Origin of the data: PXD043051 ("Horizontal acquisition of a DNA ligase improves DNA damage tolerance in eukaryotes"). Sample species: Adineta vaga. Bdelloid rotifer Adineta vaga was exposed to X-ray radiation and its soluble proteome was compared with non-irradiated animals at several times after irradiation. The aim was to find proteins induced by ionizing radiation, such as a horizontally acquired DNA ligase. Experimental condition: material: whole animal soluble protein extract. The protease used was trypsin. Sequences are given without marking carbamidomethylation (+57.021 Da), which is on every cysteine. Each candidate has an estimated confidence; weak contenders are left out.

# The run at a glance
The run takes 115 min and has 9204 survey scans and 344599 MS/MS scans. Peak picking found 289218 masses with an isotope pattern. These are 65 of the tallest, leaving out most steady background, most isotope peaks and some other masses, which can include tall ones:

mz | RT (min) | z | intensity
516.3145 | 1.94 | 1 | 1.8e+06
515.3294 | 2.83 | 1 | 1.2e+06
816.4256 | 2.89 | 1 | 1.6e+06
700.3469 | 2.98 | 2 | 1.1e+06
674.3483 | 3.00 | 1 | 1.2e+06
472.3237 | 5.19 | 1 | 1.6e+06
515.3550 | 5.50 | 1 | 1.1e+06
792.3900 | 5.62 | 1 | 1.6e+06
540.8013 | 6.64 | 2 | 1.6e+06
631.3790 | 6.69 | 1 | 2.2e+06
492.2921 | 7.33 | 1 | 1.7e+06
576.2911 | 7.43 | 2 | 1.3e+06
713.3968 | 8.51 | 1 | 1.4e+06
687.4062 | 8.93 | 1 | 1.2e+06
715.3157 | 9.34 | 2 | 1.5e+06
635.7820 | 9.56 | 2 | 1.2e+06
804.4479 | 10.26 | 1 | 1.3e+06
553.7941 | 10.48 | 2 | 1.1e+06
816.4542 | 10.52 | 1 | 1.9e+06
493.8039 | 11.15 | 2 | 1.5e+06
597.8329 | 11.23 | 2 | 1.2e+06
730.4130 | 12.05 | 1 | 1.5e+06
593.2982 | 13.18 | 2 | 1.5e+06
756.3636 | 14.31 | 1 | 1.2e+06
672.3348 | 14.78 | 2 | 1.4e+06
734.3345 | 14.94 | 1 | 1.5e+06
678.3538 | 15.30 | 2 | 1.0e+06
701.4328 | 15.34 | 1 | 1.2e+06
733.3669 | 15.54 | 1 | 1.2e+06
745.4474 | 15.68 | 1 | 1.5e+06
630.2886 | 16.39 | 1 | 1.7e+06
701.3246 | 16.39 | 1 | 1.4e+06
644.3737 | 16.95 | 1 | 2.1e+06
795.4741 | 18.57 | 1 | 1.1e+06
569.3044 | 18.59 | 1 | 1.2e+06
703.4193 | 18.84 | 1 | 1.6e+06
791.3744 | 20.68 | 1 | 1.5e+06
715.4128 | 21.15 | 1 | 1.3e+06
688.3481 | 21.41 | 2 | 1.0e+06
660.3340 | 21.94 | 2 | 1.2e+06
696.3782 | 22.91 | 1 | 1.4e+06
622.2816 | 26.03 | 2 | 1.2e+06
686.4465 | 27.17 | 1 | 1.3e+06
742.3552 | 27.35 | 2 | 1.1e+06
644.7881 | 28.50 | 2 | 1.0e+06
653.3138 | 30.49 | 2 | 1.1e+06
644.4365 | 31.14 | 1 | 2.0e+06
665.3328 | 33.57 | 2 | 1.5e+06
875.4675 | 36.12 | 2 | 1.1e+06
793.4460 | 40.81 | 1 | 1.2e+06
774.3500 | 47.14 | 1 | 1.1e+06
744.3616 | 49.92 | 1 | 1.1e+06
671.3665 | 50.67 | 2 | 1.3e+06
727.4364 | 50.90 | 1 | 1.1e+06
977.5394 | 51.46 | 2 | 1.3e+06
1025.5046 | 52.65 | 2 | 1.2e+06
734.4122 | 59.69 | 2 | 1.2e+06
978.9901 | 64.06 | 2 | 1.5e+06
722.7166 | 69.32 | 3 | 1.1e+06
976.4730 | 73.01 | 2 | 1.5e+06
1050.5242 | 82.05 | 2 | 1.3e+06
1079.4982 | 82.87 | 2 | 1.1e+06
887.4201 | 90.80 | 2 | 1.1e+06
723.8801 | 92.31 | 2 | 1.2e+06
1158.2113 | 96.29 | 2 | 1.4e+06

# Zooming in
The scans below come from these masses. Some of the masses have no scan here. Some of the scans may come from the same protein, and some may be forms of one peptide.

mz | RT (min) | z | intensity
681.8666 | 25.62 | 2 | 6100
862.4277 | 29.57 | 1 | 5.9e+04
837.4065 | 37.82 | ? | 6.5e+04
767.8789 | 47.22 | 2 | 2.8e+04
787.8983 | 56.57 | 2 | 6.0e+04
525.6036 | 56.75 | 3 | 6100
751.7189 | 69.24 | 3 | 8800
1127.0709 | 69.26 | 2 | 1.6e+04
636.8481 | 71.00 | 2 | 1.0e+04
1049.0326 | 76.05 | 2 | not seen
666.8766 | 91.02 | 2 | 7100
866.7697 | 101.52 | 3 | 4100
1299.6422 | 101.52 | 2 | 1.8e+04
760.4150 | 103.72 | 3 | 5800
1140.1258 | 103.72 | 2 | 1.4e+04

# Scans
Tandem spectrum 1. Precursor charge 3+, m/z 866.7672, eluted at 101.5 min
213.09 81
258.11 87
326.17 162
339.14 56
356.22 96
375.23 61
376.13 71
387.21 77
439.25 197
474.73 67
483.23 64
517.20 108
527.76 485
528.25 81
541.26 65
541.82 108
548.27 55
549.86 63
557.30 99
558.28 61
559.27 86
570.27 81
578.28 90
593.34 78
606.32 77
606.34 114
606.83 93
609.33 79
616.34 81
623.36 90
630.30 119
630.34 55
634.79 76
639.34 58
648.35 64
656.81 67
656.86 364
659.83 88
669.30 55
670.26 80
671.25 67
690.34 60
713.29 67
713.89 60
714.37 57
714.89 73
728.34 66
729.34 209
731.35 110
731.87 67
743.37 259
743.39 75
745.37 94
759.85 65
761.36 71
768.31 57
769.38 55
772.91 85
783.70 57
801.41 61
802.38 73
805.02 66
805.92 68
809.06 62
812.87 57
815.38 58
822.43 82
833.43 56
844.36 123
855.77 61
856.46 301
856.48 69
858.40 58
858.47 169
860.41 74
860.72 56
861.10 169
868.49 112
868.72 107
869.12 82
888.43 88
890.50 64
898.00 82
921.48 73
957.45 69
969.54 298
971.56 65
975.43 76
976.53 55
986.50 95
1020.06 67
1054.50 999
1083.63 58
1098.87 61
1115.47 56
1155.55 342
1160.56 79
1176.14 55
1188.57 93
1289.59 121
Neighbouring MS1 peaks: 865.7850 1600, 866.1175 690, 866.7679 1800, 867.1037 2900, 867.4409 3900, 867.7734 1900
ID: LLCDQIIILETMTPLDFMEFR
Assignment confidence: 99%
From: Tryptophan 2,3-dioxygenase (EDS130_LOCUS26022, A0A814HE34, Adineta ricciae)
Identified fragments: [(326.17, "int. PLD"), (356.22, "int. ILE"), (387.21, "b3"), (517.20, "int. LCDQ"), (527.76, "y8++"), (578.28, "y9++"), (630.30, "b5"), (634.79, "y10-H2O++"), (729.34, "y5"), (743.37, "b6"), (815.38, "y13++"), (844.36, "y6"), (856.46, "b7"), (861.10, "parent-NH3+++"), (957.45, "y7"), (969.54, "b8"), (1054.50, "y8"), (1155.55, "y9")]

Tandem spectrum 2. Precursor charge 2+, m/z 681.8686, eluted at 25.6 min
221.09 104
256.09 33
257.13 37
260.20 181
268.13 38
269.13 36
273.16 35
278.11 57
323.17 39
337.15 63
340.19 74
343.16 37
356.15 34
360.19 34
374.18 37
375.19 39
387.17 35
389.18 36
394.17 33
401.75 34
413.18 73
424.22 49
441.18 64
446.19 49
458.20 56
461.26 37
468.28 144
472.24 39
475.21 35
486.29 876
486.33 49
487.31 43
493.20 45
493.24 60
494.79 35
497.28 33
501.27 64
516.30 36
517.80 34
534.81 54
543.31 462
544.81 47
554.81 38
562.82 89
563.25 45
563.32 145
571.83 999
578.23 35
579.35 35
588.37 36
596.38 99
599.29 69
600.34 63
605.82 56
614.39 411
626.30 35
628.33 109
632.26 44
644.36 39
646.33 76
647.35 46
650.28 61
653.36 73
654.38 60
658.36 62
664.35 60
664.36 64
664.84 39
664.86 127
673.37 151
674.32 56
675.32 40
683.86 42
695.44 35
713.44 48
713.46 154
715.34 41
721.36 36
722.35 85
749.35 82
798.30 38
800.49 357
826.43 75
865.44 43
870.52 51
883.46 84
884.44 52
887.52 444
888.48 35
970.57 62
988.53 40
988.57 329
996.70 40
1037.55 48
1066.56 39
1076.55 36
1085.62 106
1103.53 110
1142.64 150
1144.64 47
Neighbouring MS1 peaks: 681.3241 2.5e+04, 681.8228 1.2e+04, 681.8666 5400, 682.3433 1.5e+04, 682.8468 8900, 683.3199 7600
ID: GYGPTSSVKPELK
Assignment confidence: 99%
From: a variant or close relative of Tryptophan 2,3-dioxygenase (EDS130_LOCUS26022, A0A814HE34, Adineta ricciae)
Identified fragments: [(221.09, "b2"), (260.20, "y2"), (278.11, "b3"), (340.19, "int. PEL"), (343.16, "int. GPTS"), (375.19, "int. TSSV"), (458.20, "b5-H2O"), (468.28, "y4-H2O"), (486.29, "y4"), (494.79, "y9++"), (543.31, "y10++"), (562.82, "y11-H2O++"), (563.25, "b6"), (571.83, "y11++"), (596.38, "y5-H2O"), (600.34, "int. PTSSVK"), (614.39, "y5"), (632.26, "b7-H2O"), (644.36, "y12-H2O++"), (650.28, "b7"), (653.36, "y12++"), (673.37, "parent-NH3++"), (695.44, "y6-H2O"), (713.46, "y6"), (721.36, "a8"), (749.35, "b8"), (800.49, "y7"), (887.52, "y8"), (970.57, "y9-H2O"), (988.57, "y9"), (1085.62, "y10"), (1103.53, "b11"), (1142.64, "y11")]

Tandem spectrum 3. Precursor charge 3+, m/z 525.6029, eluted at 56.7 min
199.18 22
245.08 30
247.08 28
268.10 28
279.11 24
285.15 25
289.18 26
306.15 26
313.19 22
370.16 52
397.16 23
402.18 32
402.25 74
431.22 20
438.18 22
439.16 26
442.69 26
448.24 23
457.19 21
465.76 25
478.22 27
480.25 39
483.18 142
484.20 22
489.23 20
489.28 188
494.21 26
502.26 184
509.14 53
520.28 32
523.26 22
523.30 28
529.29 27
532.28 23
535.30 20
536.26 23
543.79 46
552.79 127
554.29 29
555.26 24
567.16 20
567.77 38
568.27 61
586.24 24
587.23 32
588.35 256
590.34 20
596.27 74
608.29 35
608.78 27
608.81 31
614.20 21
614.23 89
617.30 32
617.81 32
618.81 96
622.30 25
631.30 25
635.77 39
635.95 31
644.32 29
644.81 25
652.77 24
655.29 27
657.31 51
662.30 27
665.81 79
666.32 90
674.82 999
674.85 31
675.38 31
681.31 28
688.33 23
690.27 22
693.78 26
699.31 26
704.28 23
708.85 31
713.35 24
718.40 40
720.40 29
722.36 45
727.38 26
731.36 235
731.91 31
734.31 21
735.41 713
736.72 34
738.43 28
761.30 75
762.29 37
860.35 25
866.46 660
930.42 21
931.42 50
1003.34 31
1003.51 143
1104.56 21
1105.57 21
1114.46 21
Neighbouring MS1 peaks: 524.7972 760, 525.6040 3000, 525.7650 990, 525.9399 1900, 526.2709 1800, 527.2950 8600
ID: LIDETHMFVSINR
Assignment confidence: 99%
From: a variant or close relative of Tryptophan 2,3-dioxygenase (EDS130_LOCUS26022, A0A814HE34, Adineta ricciae)
Identified fragments: [(402.25, "y3"), (483.18, "int. DETH"), (489.28, "y4"), (502.26, "y8++"), (543.79, "y9-H2O++"), (552.79, "y9++"), (554.29, "b5-H2O"), (588.35, "y5"), (608.29, "y10-H2O++"), (608.78, "y10-NH3++"), (617.30, "y10++"), (665.81, "y11-H2O++"), (666.32, "y11-H2O++ isotope"), (674.82, "y11++"), (718.40, "y6-NH3"), (722.36, "y12-H2O++"), (731.36, "y12++"), (735.41, "y6"), (866.46, "y7"), (1003.51, "y8"), (1104.56, "y9"), (1105.57, "y9 isotope")]

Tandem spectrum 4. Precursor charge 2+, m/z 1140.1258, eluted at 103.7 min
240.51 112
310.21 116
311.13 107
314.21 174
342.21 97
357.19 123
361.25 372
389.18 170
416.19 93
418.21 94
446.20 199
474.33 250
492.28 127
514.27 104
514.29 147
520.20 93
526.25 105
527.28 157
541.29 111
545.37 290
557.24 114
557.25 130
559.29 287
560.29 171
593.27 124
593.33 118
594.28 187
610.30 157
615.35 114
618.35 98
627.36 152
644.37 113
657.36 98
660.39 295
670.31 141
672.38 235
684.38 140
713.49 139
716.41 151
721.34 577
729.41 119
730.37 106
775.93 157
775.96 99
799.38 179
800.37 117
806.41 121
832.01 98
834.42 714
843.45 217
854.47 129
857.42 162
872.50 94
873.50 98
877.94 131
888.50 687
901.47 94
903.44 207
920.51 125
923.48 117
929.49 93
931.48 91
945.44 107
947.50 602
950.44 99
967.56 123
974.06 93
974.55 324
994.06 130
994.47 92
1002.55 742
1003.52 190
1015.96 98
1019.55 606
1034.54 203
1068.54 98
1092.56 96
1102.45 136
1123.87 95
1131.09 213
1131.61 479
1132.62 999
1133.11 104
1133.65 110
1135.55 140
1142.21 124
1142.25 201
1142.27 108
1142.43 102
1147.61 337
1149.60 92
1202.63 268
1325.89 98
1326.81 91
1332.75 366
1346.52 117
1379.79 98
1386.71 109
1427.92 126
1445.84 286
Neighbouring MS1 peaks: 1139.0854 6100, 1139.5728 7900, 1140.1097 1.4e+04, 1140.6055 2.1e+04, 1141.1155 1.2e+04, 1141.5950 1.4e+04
ID: FQGPYQILSLLMDIDALITK
Assignment confidence: 99%
From: a variant or close relative of Tryptophan 2,3-dioxygenase (EDS130_LOCUS26022, A0A814HE34, Adineta ricciae)
Identified fragments: [(314.21, "int. ILS"), (361.25, "y3"), (389.18, "int. PYQ"), (446.20, "int. QGPY"), (474.33, "y4"), (545.37, "y5"), (593.27, "b5"), (615.35, "int. PYQIL"), (660.39, "y6"), (721.34, "b6"), (834.42, "b7"), (888.50, "y8"), (929.49, "b8-H2O"), (947.50, "b8"), (974.06, "y17++"), (994.06, "y18-NH3++"), (1002.55, "y18++"), (1019.55, "y9"), (1034.54, "b9"), (1131.61, "parent-NH3++"), (1132.62, "y10"), (1147.61, "b10"), (1332.75, "y12"), (1445.84, "y13")]

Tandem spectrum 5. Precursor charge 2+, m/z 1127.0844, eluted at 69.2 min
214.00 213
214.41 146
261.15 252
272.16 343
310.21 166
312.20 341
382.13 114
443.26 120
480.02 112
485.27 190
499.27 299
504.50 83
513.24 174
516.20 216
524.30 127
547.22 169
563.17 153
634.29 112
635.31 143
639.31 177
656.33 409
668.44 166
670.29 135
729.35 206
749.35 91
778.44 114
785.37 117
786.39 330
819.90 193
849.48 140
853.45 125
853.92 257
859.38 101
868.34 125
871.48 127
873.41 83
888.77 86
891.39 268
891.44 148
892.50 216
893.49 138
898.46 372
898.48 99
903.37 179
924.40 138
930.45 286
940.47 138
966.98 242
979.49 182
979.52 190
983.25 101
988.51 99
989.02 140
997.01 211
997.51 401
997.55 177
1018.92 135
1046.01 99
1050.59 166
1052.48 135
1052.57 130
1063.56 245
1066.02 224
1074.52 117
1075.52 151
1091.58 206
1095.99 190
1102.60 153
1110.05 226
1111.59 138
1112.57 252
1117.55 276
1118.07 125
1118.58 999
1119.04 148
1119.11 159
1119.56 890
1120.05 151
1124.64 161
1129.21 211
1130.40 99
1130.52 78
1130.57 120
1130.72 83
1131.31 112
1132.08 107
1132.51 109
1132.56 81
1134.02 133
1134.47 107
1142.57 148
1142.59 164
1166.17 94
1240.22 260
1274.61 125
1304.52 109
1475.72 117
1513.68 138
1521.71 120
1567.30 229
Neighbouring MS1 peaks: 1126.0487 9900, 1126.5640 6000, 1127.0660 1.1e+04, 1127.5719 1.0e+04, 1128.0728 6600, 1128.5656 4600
ID: RLPSSDELVNYSNYLQLNK
Assignment confidence: 99%
From: a variant or close relative of Tryptophan 2,3-dioxygenase (EDS130_LOCUS26022, A0A814HE34, Adineta ricciae)
Identified fragments: [(261.15, "y2"), (485.27, "y4-NH3"), (499.27, "b9++"), (516.20, "int. PSSDE"), (639.31, "b6-NH3"), (656.33, "b6"), (729.35, "b13-H2O++"), (778.44, "y6"), (785.37, "b7"), (819.90, "b14++"), (891.44, "y15-H2O++"), (892.50, "y7"), (898.46, "b8"), (940.47, "b16++"), (979.52, "y8"), (988.51, "b17-NH3++"), (997.01, "b17++"), (997.51, "b17++ isotope"), (997.55, "b9"), (1111.59, "b10"), (1118.07, "parent-H2O++"), (1118.58, "parent-NH3++"), (1142.59, "y9"), (1274.61, "b11"), (1475.72, "b13")]

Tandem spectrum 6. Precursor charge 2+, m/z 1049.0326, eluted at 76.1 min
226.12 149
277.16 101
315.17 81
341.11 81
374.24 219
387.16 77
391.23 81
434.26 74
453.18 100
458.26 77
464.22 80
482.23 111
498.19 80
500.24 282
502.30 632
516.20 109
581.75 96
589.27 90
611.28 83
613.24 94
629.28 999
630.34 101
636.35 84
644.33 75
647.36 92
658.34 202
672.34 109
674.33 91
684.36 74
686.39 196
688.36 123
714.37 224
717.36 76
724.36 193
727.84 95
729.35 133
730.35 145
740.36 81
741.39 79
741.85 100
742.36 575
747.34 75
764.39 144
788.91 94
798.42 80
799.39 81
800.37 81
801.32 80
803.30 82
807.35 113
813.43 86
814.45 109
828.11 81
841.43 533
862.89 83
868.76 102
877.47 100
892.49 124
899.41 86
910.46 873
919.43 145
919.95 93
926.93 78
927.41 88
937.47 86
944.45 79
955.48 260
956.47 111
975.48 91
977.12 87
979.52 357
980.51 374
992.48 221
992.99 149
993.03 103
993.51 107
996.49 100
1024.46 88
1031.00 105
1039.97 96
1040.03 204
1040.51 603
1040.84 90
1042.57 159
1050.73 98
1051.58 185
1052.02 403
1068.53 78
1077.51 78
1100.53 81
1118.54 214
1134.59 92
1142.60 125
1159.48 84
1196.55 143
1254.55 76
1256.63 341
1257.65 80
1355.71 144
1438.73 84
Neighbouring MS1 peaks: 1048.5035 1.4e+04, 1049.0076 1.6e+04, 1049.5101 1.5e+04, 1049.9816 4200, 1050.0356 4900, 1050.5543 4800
Relative to scan 5, the neutral mass is about 156.10 Da lighter. Shared peaks include that scan's y7, y8 and y9. Moved by the same mass: that scan's b6 to 500.24 (b5 here), b7 to 629.28 (b6 here), b8 to 742.36 (b7 here), b9 to 841.43 (b8 here), b10 to 955.48 (b9 here).
ID: LPSSDELVNYSNYLQLNK
Assignment confidence: 99%
From: a variant or close relative of Tryptophan 2,3-dioxygenase (EDS130_LOCUS26022, A0A814HE34, Adineta ricciae)
Identified fragments: [(374.24, "y3"), (464.22, "int. VNYS"), (482.23, "b5-H2O"), (500.24, "b5"), (502.30, "y4"), (611.28, "b6-H2O"), (629.28, "b6"), (714.37, "a7"), (724.36, "b7-H2O"), (742.36, "b7"), (841.43, "b8"), (892.49, "y7"), (937.47, "b9-H2O"), (955.48, "b9"), (979.52, "y8"), (980.51, "y8 isotope"), (992.48, "y17++"), (1040.03, "parent-H2O++"), (1040.51, "parent-NH3++"), (1100.53, "b10-H2O"), (1118.54, "b10"), (1142.60, "y9"), (1256.63, "y10"), (1355.71, "y11")]

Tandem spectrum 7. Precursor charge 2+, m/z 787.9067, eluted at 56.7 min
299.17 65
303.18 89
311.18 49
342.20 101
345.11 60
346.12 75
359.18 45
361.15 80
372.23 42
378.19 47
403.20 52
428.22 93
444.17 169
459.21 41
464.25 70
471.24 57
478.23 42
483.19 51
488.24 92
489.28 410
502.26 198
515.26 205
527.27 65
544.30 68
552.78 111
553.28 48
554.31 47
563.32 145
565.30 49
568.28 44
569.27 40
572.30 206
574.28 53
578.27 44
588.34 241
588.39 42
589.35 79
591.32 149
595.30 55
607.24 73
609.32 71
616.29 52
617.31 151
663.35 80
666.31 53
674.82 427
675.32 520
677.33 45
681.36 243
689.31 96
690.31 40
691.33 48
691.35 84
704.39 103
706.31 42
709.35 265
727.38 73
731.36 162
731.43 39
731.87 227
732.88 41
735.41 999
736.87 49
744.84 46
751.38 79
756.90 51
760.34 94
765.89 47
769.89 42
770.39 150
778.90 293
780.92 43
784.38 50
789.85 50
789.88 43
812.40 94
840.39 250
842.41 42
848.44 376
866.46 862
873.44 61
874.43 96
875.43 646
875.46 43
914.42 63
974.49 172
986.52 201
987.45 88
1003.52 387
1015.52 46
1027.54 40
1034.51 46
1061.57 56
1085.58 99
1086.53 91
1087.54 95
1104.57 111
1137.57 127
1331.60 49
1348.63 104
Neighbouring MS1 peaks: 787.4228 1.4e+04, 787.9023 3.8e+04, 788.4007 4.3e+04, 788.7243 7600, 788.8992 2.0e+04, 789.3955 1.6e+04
The same neutral mass as scan 3, at another charge and at about the same time. Shared peaks include that scan's y7, y8, y8++, y9, y9++, y10++, y11++ and y12++.
ID: LIDETHMFVSINR
Assignment confidence: 99%
From: a variant or close relative of Tryptophan 2,3-dioxygenase (EDS130_LOCUS26022, A0A814HE34, Adineta ricciae)
Identified fragments: [(342.20, "b3"), (346.12, "int. DET"), (378.19, "int. MFV"), (459.21, "int. IDET"), (471.24, "b4"), (489.28, "y4"), (502.26, "y8++"), (544.30, "a5"), (552.78, "y9++"), (572.30, "b5"), (588.34, "y5"), (617.31, "y10++"), (666.31, "y11-NH3++"), (674.82, "y11++"), (675.32, "y11++ isotope"), (681.36, "a6"), (691.33, "b6-H2O"), (709.35, "b6"), (731.36, "y12++"), (731.87, "y12++ isotope"), (735.41, "y6"), (778.90, "parent-H2O++"), (812.40, "a7"), (840.39, "b7"), (848.44, "y7-H2O"), (866.46, "y7"), (987.45, "b8"), (1003.52, "y8"), (1086.53, "b9"), (1087.54, "y9-NH3"), (1104.57, "y9"), (1331.60, "y11-NH3"), (1348.63, "y11")]

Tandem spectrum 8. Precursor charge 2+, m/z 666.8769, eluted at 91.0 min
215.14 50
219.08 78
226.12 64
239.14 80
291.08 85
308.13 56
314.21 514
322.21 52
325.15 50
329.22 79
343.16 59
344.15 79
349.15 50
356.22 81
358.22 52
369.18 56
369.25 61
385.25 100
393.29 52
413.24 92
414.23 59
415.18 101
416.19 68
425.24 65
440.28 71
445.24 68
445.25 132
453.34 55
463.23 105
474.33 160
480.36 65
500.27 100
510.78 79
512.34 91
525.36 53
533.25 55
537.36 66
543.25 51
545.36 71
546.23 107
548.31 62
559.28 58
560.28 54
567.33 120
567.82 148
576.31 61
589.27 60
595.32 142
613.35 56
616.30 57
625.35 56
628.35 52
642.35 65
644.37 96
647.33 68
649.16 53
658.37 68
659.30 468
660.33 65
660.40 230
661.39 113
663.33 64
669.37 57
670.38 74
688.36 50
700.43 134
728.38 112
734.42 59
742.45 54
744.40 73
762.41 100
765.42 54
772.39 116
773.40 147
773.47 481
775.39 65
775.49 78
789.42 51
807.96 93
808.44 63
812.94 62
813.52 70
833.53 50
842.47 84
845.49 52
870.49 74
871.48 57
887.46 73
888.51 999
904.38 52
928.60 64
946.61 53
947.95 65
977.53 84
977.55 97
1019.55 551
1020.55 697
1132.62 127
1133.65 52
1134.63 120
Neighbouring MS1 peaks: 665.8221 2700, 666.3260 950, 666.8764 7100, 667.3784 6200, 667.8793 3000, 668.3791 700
Relative to scan 4, the neutral mass is about 946.50 Da lighter. Shared peaks include that scan's y4, y5, y6, y8, y9 and y10.
ID: SLLMDIDALITK
Assignment confidence: 99%
From: a variant or close relative of Tryptophan 2,3-dioxygenase (EDS130_LOCUS26022, A0A814HE34, Adineta ricciae)
Identified fragments: [(314.21, "b3"), (344.15, "int. DID"), (358.22, "int. LLM"), (413.24, "int. IDAL"), (415.18, "int. DIDA"), (445.25, "b4"), (474.33, "y4"), (545.36, "y5"), (560.28, "b5"), (658.37, "parent-NH3++"), (660.40, "y6"), (773.47, "y7"), (870.49, "y8-H2O"), (871.48, "y8-NH3"), (888.51, "y8"), (1019.55, "y9"), (1020.55, "y9 isotope"), (1132.62, "y10")]

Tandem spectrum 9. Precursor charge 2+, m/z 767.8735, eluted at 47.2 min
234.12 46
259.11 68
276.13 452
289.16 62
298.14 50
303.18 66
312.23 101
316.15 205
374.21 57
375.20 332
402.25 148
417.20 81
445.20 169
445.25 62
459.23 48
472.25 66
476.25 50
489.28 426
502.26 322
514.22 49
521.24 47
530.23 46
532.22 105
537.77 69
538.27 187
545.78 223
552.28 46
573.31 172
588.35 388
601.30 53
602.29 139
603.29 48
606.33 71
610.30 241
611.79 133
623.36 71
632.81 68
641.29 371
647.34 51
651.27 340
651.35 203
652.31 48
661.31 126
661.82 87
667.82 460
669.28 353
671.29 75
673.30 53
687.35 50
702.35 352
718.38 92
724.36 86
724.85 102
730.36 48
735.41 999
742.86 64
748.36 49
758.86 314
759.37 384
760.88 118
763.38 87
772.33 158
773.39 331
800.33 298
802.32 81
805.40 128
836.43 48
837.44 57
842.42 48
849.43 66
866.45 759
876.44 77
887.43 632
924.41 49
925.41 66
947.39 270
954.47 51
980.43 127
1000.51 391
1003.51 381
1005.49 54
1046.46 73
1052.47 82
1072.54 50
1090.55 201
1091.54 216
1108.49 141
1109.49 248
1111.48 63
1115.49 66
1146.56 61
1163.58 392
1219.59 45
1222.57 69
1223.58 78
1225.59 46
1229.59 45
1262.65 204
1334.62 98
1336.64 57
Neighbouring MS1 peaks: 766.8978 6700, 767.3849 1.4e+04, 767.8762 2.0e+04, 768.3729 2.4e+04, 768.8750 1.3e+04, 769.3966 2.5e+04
ID: SIDESHMFVSINR
Assignment confidence: 99%
From: Tryptophan 2,3-dioxygenase (EDS130_LOCUS26022, A0A814HE34, Adineta ricciae)
Identified fragments: [(289.16, "y2"), (298.14, "b3-H2O"), (316.15, "b3"), (402.25, "y3"), (417.20, "a4"), (445.20, "b4"), (472.25, "y4-NH3"), (489.28, "y4"), (502.26, "y8++"), (514.22, "b5-H2O"), (532.22, "b5"), (545.78, "y9++"), (588.35, "y5"), (601.30, "y10-H2O++"), (610.30, "y10++"), (641.29, "a6"), (651.27, "b6-H2O"), (667.82, "y11++"), (669.28, "b6"), (724.36, "y12++"), (735.41, "y6"), (758.86, "parent-H2O++"), (759.37, "parent-NH3++"), (772.33, "a7"), (800.33, "b7"), (849.43, "y7-NH3"), (866.45, "y7"), (947.39, "b8"), (1003.51, "y8"), (1046.46, "b9"), (1072.54, "y9-H2O"), (1090.55, "y9"), (1091.54, "y9 isotope"), (1115.49, "b10-H2O"), (1219.59, "y10"), (1334.62, "y11")]
Further peaks fit a co-eluting peptide: ALESMQASLEAETR, charge 2, m/z 768.37; its peaks: y4 476.25, y6 718.38, y7 805.40, y8 876.44, y11 1222.57

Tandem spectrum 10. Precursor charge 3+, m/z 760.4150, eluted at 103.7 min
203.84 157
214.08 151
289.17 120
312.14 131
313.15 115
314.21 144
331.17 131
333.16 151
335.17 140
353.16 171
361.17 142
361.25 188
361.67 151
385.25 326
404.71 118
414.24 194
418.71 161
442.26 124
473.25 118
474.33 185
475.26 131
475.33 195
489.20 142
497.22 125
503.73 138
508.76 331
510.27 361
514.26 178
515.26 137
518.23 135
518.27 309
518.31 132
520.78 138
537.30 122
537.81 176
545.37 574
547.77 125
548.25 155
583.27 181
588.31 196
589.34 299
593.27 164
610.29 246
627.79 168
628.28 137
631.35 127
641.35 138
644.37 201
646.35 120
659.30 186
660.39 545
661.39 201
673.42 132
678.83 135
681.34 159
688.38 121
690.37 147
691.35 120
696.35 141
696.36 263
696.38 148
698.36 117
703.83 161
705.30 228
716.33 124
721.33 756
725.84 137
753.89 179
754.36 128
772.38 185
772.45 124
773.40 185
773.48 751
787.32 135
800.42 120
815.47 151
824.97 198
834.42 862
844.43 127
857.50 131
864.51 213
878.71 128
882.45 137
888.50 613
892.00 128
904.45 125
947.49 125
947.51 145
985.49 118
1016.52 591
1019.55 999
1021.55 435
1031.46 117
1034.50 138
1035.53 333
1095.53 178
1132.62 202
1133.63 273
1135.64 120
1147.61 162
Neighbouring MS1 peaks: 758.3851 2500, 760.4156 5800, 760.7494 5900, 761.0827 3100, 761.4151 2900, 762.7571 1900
The same neutral mass as scan 4, in a different charge state and at about the same time. Recurring here: that scan's b10, y3, y4, y5, y6, y8, y9 and y10.
ID: FQGPYQILSLLMDIDALITK
Assignment confidence: 99%
From: a variant or close relative of Tryptophan 2,3-dioxygenase (EDS130_LOCUS26022, A0A814HE34, Adineta ricciae)
Identified fragments: [(314.21, "int. ILS"), (333.16, "b3"), (361.25, "y3"), (474.33, "y4"), (510.27, "y9++"), (545.37, "y5"), (593.27, "b5"), (660.39, "y6"), (721.33, "b6"), (773.48, "y7"), (834.42, "b7"), (888.50, "y8"), (947.51, "b8"), (1016.52, "b9-H2O"), (1019.55, "y9"), (1132.62, "y10"), (1147.61, "b10")]

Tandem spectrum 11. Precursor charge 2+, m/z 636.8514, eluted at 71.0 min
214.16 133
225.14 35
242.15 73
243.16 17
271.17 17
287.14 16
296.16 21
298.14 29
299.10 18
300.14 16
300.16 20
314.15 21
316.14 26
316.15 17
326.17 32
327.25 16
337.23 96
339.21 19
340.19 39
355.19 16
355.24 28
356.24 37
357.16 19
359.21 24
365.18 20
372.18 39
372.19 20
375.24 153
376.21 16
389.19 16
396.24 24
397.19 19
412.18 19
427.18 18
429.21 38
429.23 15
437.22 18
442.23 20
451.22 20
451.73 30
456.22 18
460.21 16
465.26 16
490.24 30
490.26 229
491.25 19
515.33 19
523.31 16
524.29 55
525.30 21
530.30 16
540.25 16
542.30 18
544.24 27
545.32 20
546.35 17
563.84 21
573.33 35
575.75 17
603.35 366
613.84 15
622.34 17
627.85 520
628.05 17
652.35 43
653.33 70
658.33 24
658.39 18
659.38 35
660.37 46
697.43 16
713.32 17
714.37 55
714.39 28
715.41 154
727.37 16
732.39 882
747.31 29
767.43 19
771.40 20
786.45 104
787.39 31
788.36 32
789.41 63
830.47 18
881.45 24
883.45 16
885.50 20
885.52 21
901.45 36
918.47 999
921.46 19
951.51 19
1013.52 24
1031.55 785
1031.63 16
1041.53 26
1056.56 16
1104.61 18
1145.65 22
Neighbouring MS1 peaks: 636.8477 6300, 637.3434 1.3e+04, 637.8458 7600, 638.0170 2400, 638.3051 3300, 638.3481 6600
ID: QILWEIDSLR
Assignment confidence: 45%
Alternatives: QIIWELDSLR (45%); QIIWEIDSLR (10%)
The sequence fits with Ile and with Leu.
From: Tryptophan 2,3-dioxygenase (EDS130_LOCUS26022, A0A814HE34, Adineta ricciae)
Identified fragments for the first candidate: [(214.16, "a2"), (242.15, "b2"), (316.15, "int. IDS"), (337.23, "b3-H2O"), (355.24, "b3"), (375.24, "y3"), (429.21, "int. LWE"), (429.23, "int. IDSL"), (451.22, "y7-NH3++"), (490.26, "y4"), (523.31, "b4-H2O"), (524.29, "b4-NH3"), (542.30, "int. ILWE"), (544.24, "int. WEID"), (603.35, "y5"), (627.85, "parent-H2O++"), (652.35, "b5-H2O"), (653.33, "b5-NH3"), (714.37, "y6-H2O"), (732.39, "y6"), (881.45, "b7-NH3"), (901.45, "y7-NH3"), (918.47, "y7"), (1031.55, "y8")]

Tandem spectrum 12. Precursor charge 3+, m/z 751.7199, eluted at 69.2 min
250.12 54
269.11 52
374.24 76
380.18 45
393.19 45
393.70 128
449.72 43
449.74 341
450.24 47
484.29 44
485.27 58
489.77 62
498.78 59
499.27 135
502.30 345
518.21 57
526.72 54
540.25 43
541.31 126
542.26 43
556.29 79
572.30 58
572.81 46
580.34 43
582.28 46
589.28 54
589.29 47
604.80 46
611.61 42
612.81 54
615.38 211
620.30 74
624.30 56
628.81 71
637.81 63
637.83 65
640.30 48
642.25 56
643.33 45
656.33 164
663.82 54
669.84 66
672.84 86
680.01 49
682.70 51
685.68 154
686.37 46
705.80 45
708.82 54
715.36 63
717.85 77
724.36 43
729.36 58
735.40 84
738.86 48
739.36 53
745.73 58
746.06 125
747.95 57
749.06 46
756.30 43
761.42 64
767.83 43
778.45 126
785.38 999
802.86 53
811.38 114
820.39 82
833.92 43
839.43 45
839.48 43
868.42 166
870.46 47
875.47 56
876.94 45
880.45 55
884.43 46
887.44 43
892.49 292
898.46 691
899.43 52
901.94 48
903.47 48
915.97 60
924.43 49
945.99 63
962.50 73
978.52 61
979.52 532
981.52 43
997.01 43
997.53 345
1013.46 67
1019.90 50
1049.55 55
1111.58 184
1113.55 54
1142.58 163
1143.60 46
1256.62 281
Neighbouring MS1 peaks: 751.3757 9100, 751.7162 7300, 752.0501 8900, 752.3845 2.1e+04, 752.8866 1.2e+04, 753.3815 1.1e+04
Same neutral mass as scan 5, at another charge and at about the same time. The peaks in common include that scan's b9, b9++, b10, b17++, y6, y7, y8 and y9.
ID: RLPSSDELVNYSNYLQLNK
Assignment confidence: 99%
From: a variant or close relative of Tryptophan 2,3-dioxygenase (EDS130_LOCUS26022, A0A814HE34, Adineta ricciae)
Identified fragments: [(374.24, "y3"), (393.19, "b7++"), (449.74, "b8++"), (484.29, "y4-H2O"), (485.27, "y4-NH3"), (499.27, "b9++"), (502.30, "y4"), (541.31, "b5"), (556.29, "b10++"), (615.38, "y5"), (620.30, "y10-NH3++"), (628.81, "y10++"), (637.83, "b11++"), (656.33, "b6"), (669.84, "y11-NH3++"), (729.36, "b13-H2O++"), (745.73, "parent-H2O+++"), (746.06, "parent-NH3+++"), (761.42, "y6-NH3"), (778.45, "y6"), (785.38, "b7"), (811.38, "b14-NH3++"), (870.46, "a8"), (875.47, "y7-NH3"), (880.45, "b8-H2O"), (892.49, "y7"), (898.46, "b8"), (962.50, "y8-NH3"), (979.52, "y8"), (997.01, "b17++"), (997.53, "b9"), (1111.58, "b10"), (1142.58, "y9"), (1256.62, "y10")]

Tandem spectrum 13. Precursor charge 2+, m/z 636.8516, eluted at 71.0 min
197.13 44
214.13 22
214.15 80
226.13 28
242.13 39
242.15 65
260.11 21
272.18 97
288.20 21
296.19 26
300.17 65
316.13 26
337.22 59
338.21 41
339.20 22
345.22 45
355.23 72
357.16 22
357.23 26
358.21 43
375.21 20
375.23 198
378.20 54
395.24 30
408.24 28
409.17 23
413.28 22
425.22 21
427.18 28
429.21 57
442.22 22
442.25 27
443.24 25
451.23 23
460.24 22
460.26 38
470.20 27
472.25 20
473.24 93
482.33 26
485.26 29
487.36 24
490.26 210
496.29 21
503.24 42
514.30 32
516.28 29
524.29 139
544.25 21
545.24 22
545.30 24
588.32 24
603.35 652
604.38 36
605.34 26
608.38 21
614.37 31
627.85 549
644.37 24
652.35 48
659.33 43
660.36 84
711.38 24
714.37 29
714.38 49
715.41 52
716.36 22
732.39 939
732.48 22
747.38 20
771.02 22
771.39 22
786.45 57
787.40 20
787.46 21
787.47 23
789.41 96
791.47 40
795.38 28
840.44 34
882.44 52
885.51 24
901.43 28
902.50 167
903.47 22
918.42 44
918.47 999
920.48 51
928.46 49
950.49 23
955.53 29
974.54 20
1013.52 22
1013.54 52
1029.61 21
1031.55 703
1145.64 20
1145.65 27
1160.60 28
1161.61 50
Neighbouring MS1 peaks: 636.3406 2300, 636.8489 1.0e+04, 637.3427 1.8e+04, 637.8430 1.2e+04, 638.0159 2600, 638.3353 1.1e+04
ID: QILWEIDSLR
Assignment confidence: 45%
Alternatives: QIIWELDSLR (45%); QIIWEIDSLR (10%)
The sequence fits with Ile and with Leu.
From: Tryptophan 2,3-dioxygenase (EDS130_LOCUS26022, A0A814HE34, Adineta ricciae)
Identified fragments for the first candidate: [(214.15, "a2"), (242.15, "b2"), (272.18, "int. LW-CO"), (288.20, "y2"), (300.17, "int. LW"), (316.13, "int. WE"), (337.22, "b3-H2O"), (338.21, "b3-NH3"), (355.23, "b3"), (357.23, "y3-H2O"), (358.21, "y3-NH3"), (375.23, "y3"), (429.21, "int. LWE"), (451.23, "y7-NH3++"), (472.25, "y4-H2O"), (490.26, "y4"), (516.28, "y8++"), (524.29, "b4-NH3"), (603.35, "y5"), (627.85, "parent-H2O++"), (652.35, "b5-H2O"), (714.38, "y6-H2O"), (732.39, "y6"), (901.43, "y7-NH3"), (918.47, "y7"), (1013.54, "y8-H2O"), (1031.55, "y8")]

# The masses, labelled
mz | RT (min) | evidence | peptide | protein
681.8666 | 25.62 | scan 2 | GYGPTSSVKPELK | a variant or close relative of Tryptophan 2,3-dioxygenase (A0A814HE34)
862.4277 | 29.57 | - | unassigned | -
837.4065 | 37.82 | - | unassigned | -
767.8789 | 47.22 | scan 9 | SIDESHMFVSINR | Tryptophan 2,3-dioxygenase (A0A814HE34)
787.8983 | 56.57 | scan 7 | LIDETHMFVSINR | a variant or close relative of Tryptophan 2,3-dioxygenase (A0A814HE34)
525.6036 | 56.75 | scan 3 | LIDETHMFVSINR | a variant or close relative of Tryptophan 2,3-dioxygenase (A0A814HE34)
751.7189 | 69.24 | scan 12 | RLPSSDELVNYSNYLQLNK | a variant or close relative of Tryptophan 2,3-dioxygenase (A0A814HE34)
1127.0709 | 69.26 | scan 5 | RLPSSDELVNYSNYLQLNK | a variant or close relative of Tryptophan 2,3-dioxygenase (A0A814HE34)
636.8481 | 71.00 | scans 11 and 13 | QILWEIDSLR (I or L uncertain) | Tryptophan 2,3-dioxygenase (A0A814HE34)
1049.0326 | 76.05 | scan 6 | LPSSDELVNYSNYLQLNK | a variant or close relative of Tryptophan 2,3-dioxygenase (A0A814HE34)
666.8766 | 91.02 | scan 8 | SLLMDIDALITK | a variant or close relative of Tryptophan 2,3-dioxygenase (A0A814HE34)
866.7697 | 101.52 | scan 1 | LLCDQIIILETMTPLDFMEFR | Tryptophan 2,3-dioxygenase (A0A814HE34)
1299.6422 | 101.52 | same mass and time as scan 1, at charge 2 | LLCDQIIILETMTPLDFMEFR | Tryptophan 2,3-dioxygenase (A0A814HE34)
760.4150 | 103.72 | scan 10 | FQGPYQILSLLMDIDALITK | a variant or close relative of Tryptophan 2,3-dioxygenase (A0A814HE34)
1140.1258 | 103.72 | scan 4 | FQGPYQILSLLMDIDALITK | a variant or close relative of Tryptophan 2,3-dioxygenase (A0A814HE34)

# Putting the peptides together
- Scans 1, 2, 3, 4, 5, 6, 7, 8, 9, 10, 11, 12 and 13: 9 peptides of Tryptophan 2,3-dioxygenase (EDS130_LOCUS26022, A0A814HE34, Adineta ricciae) or of its close relatives.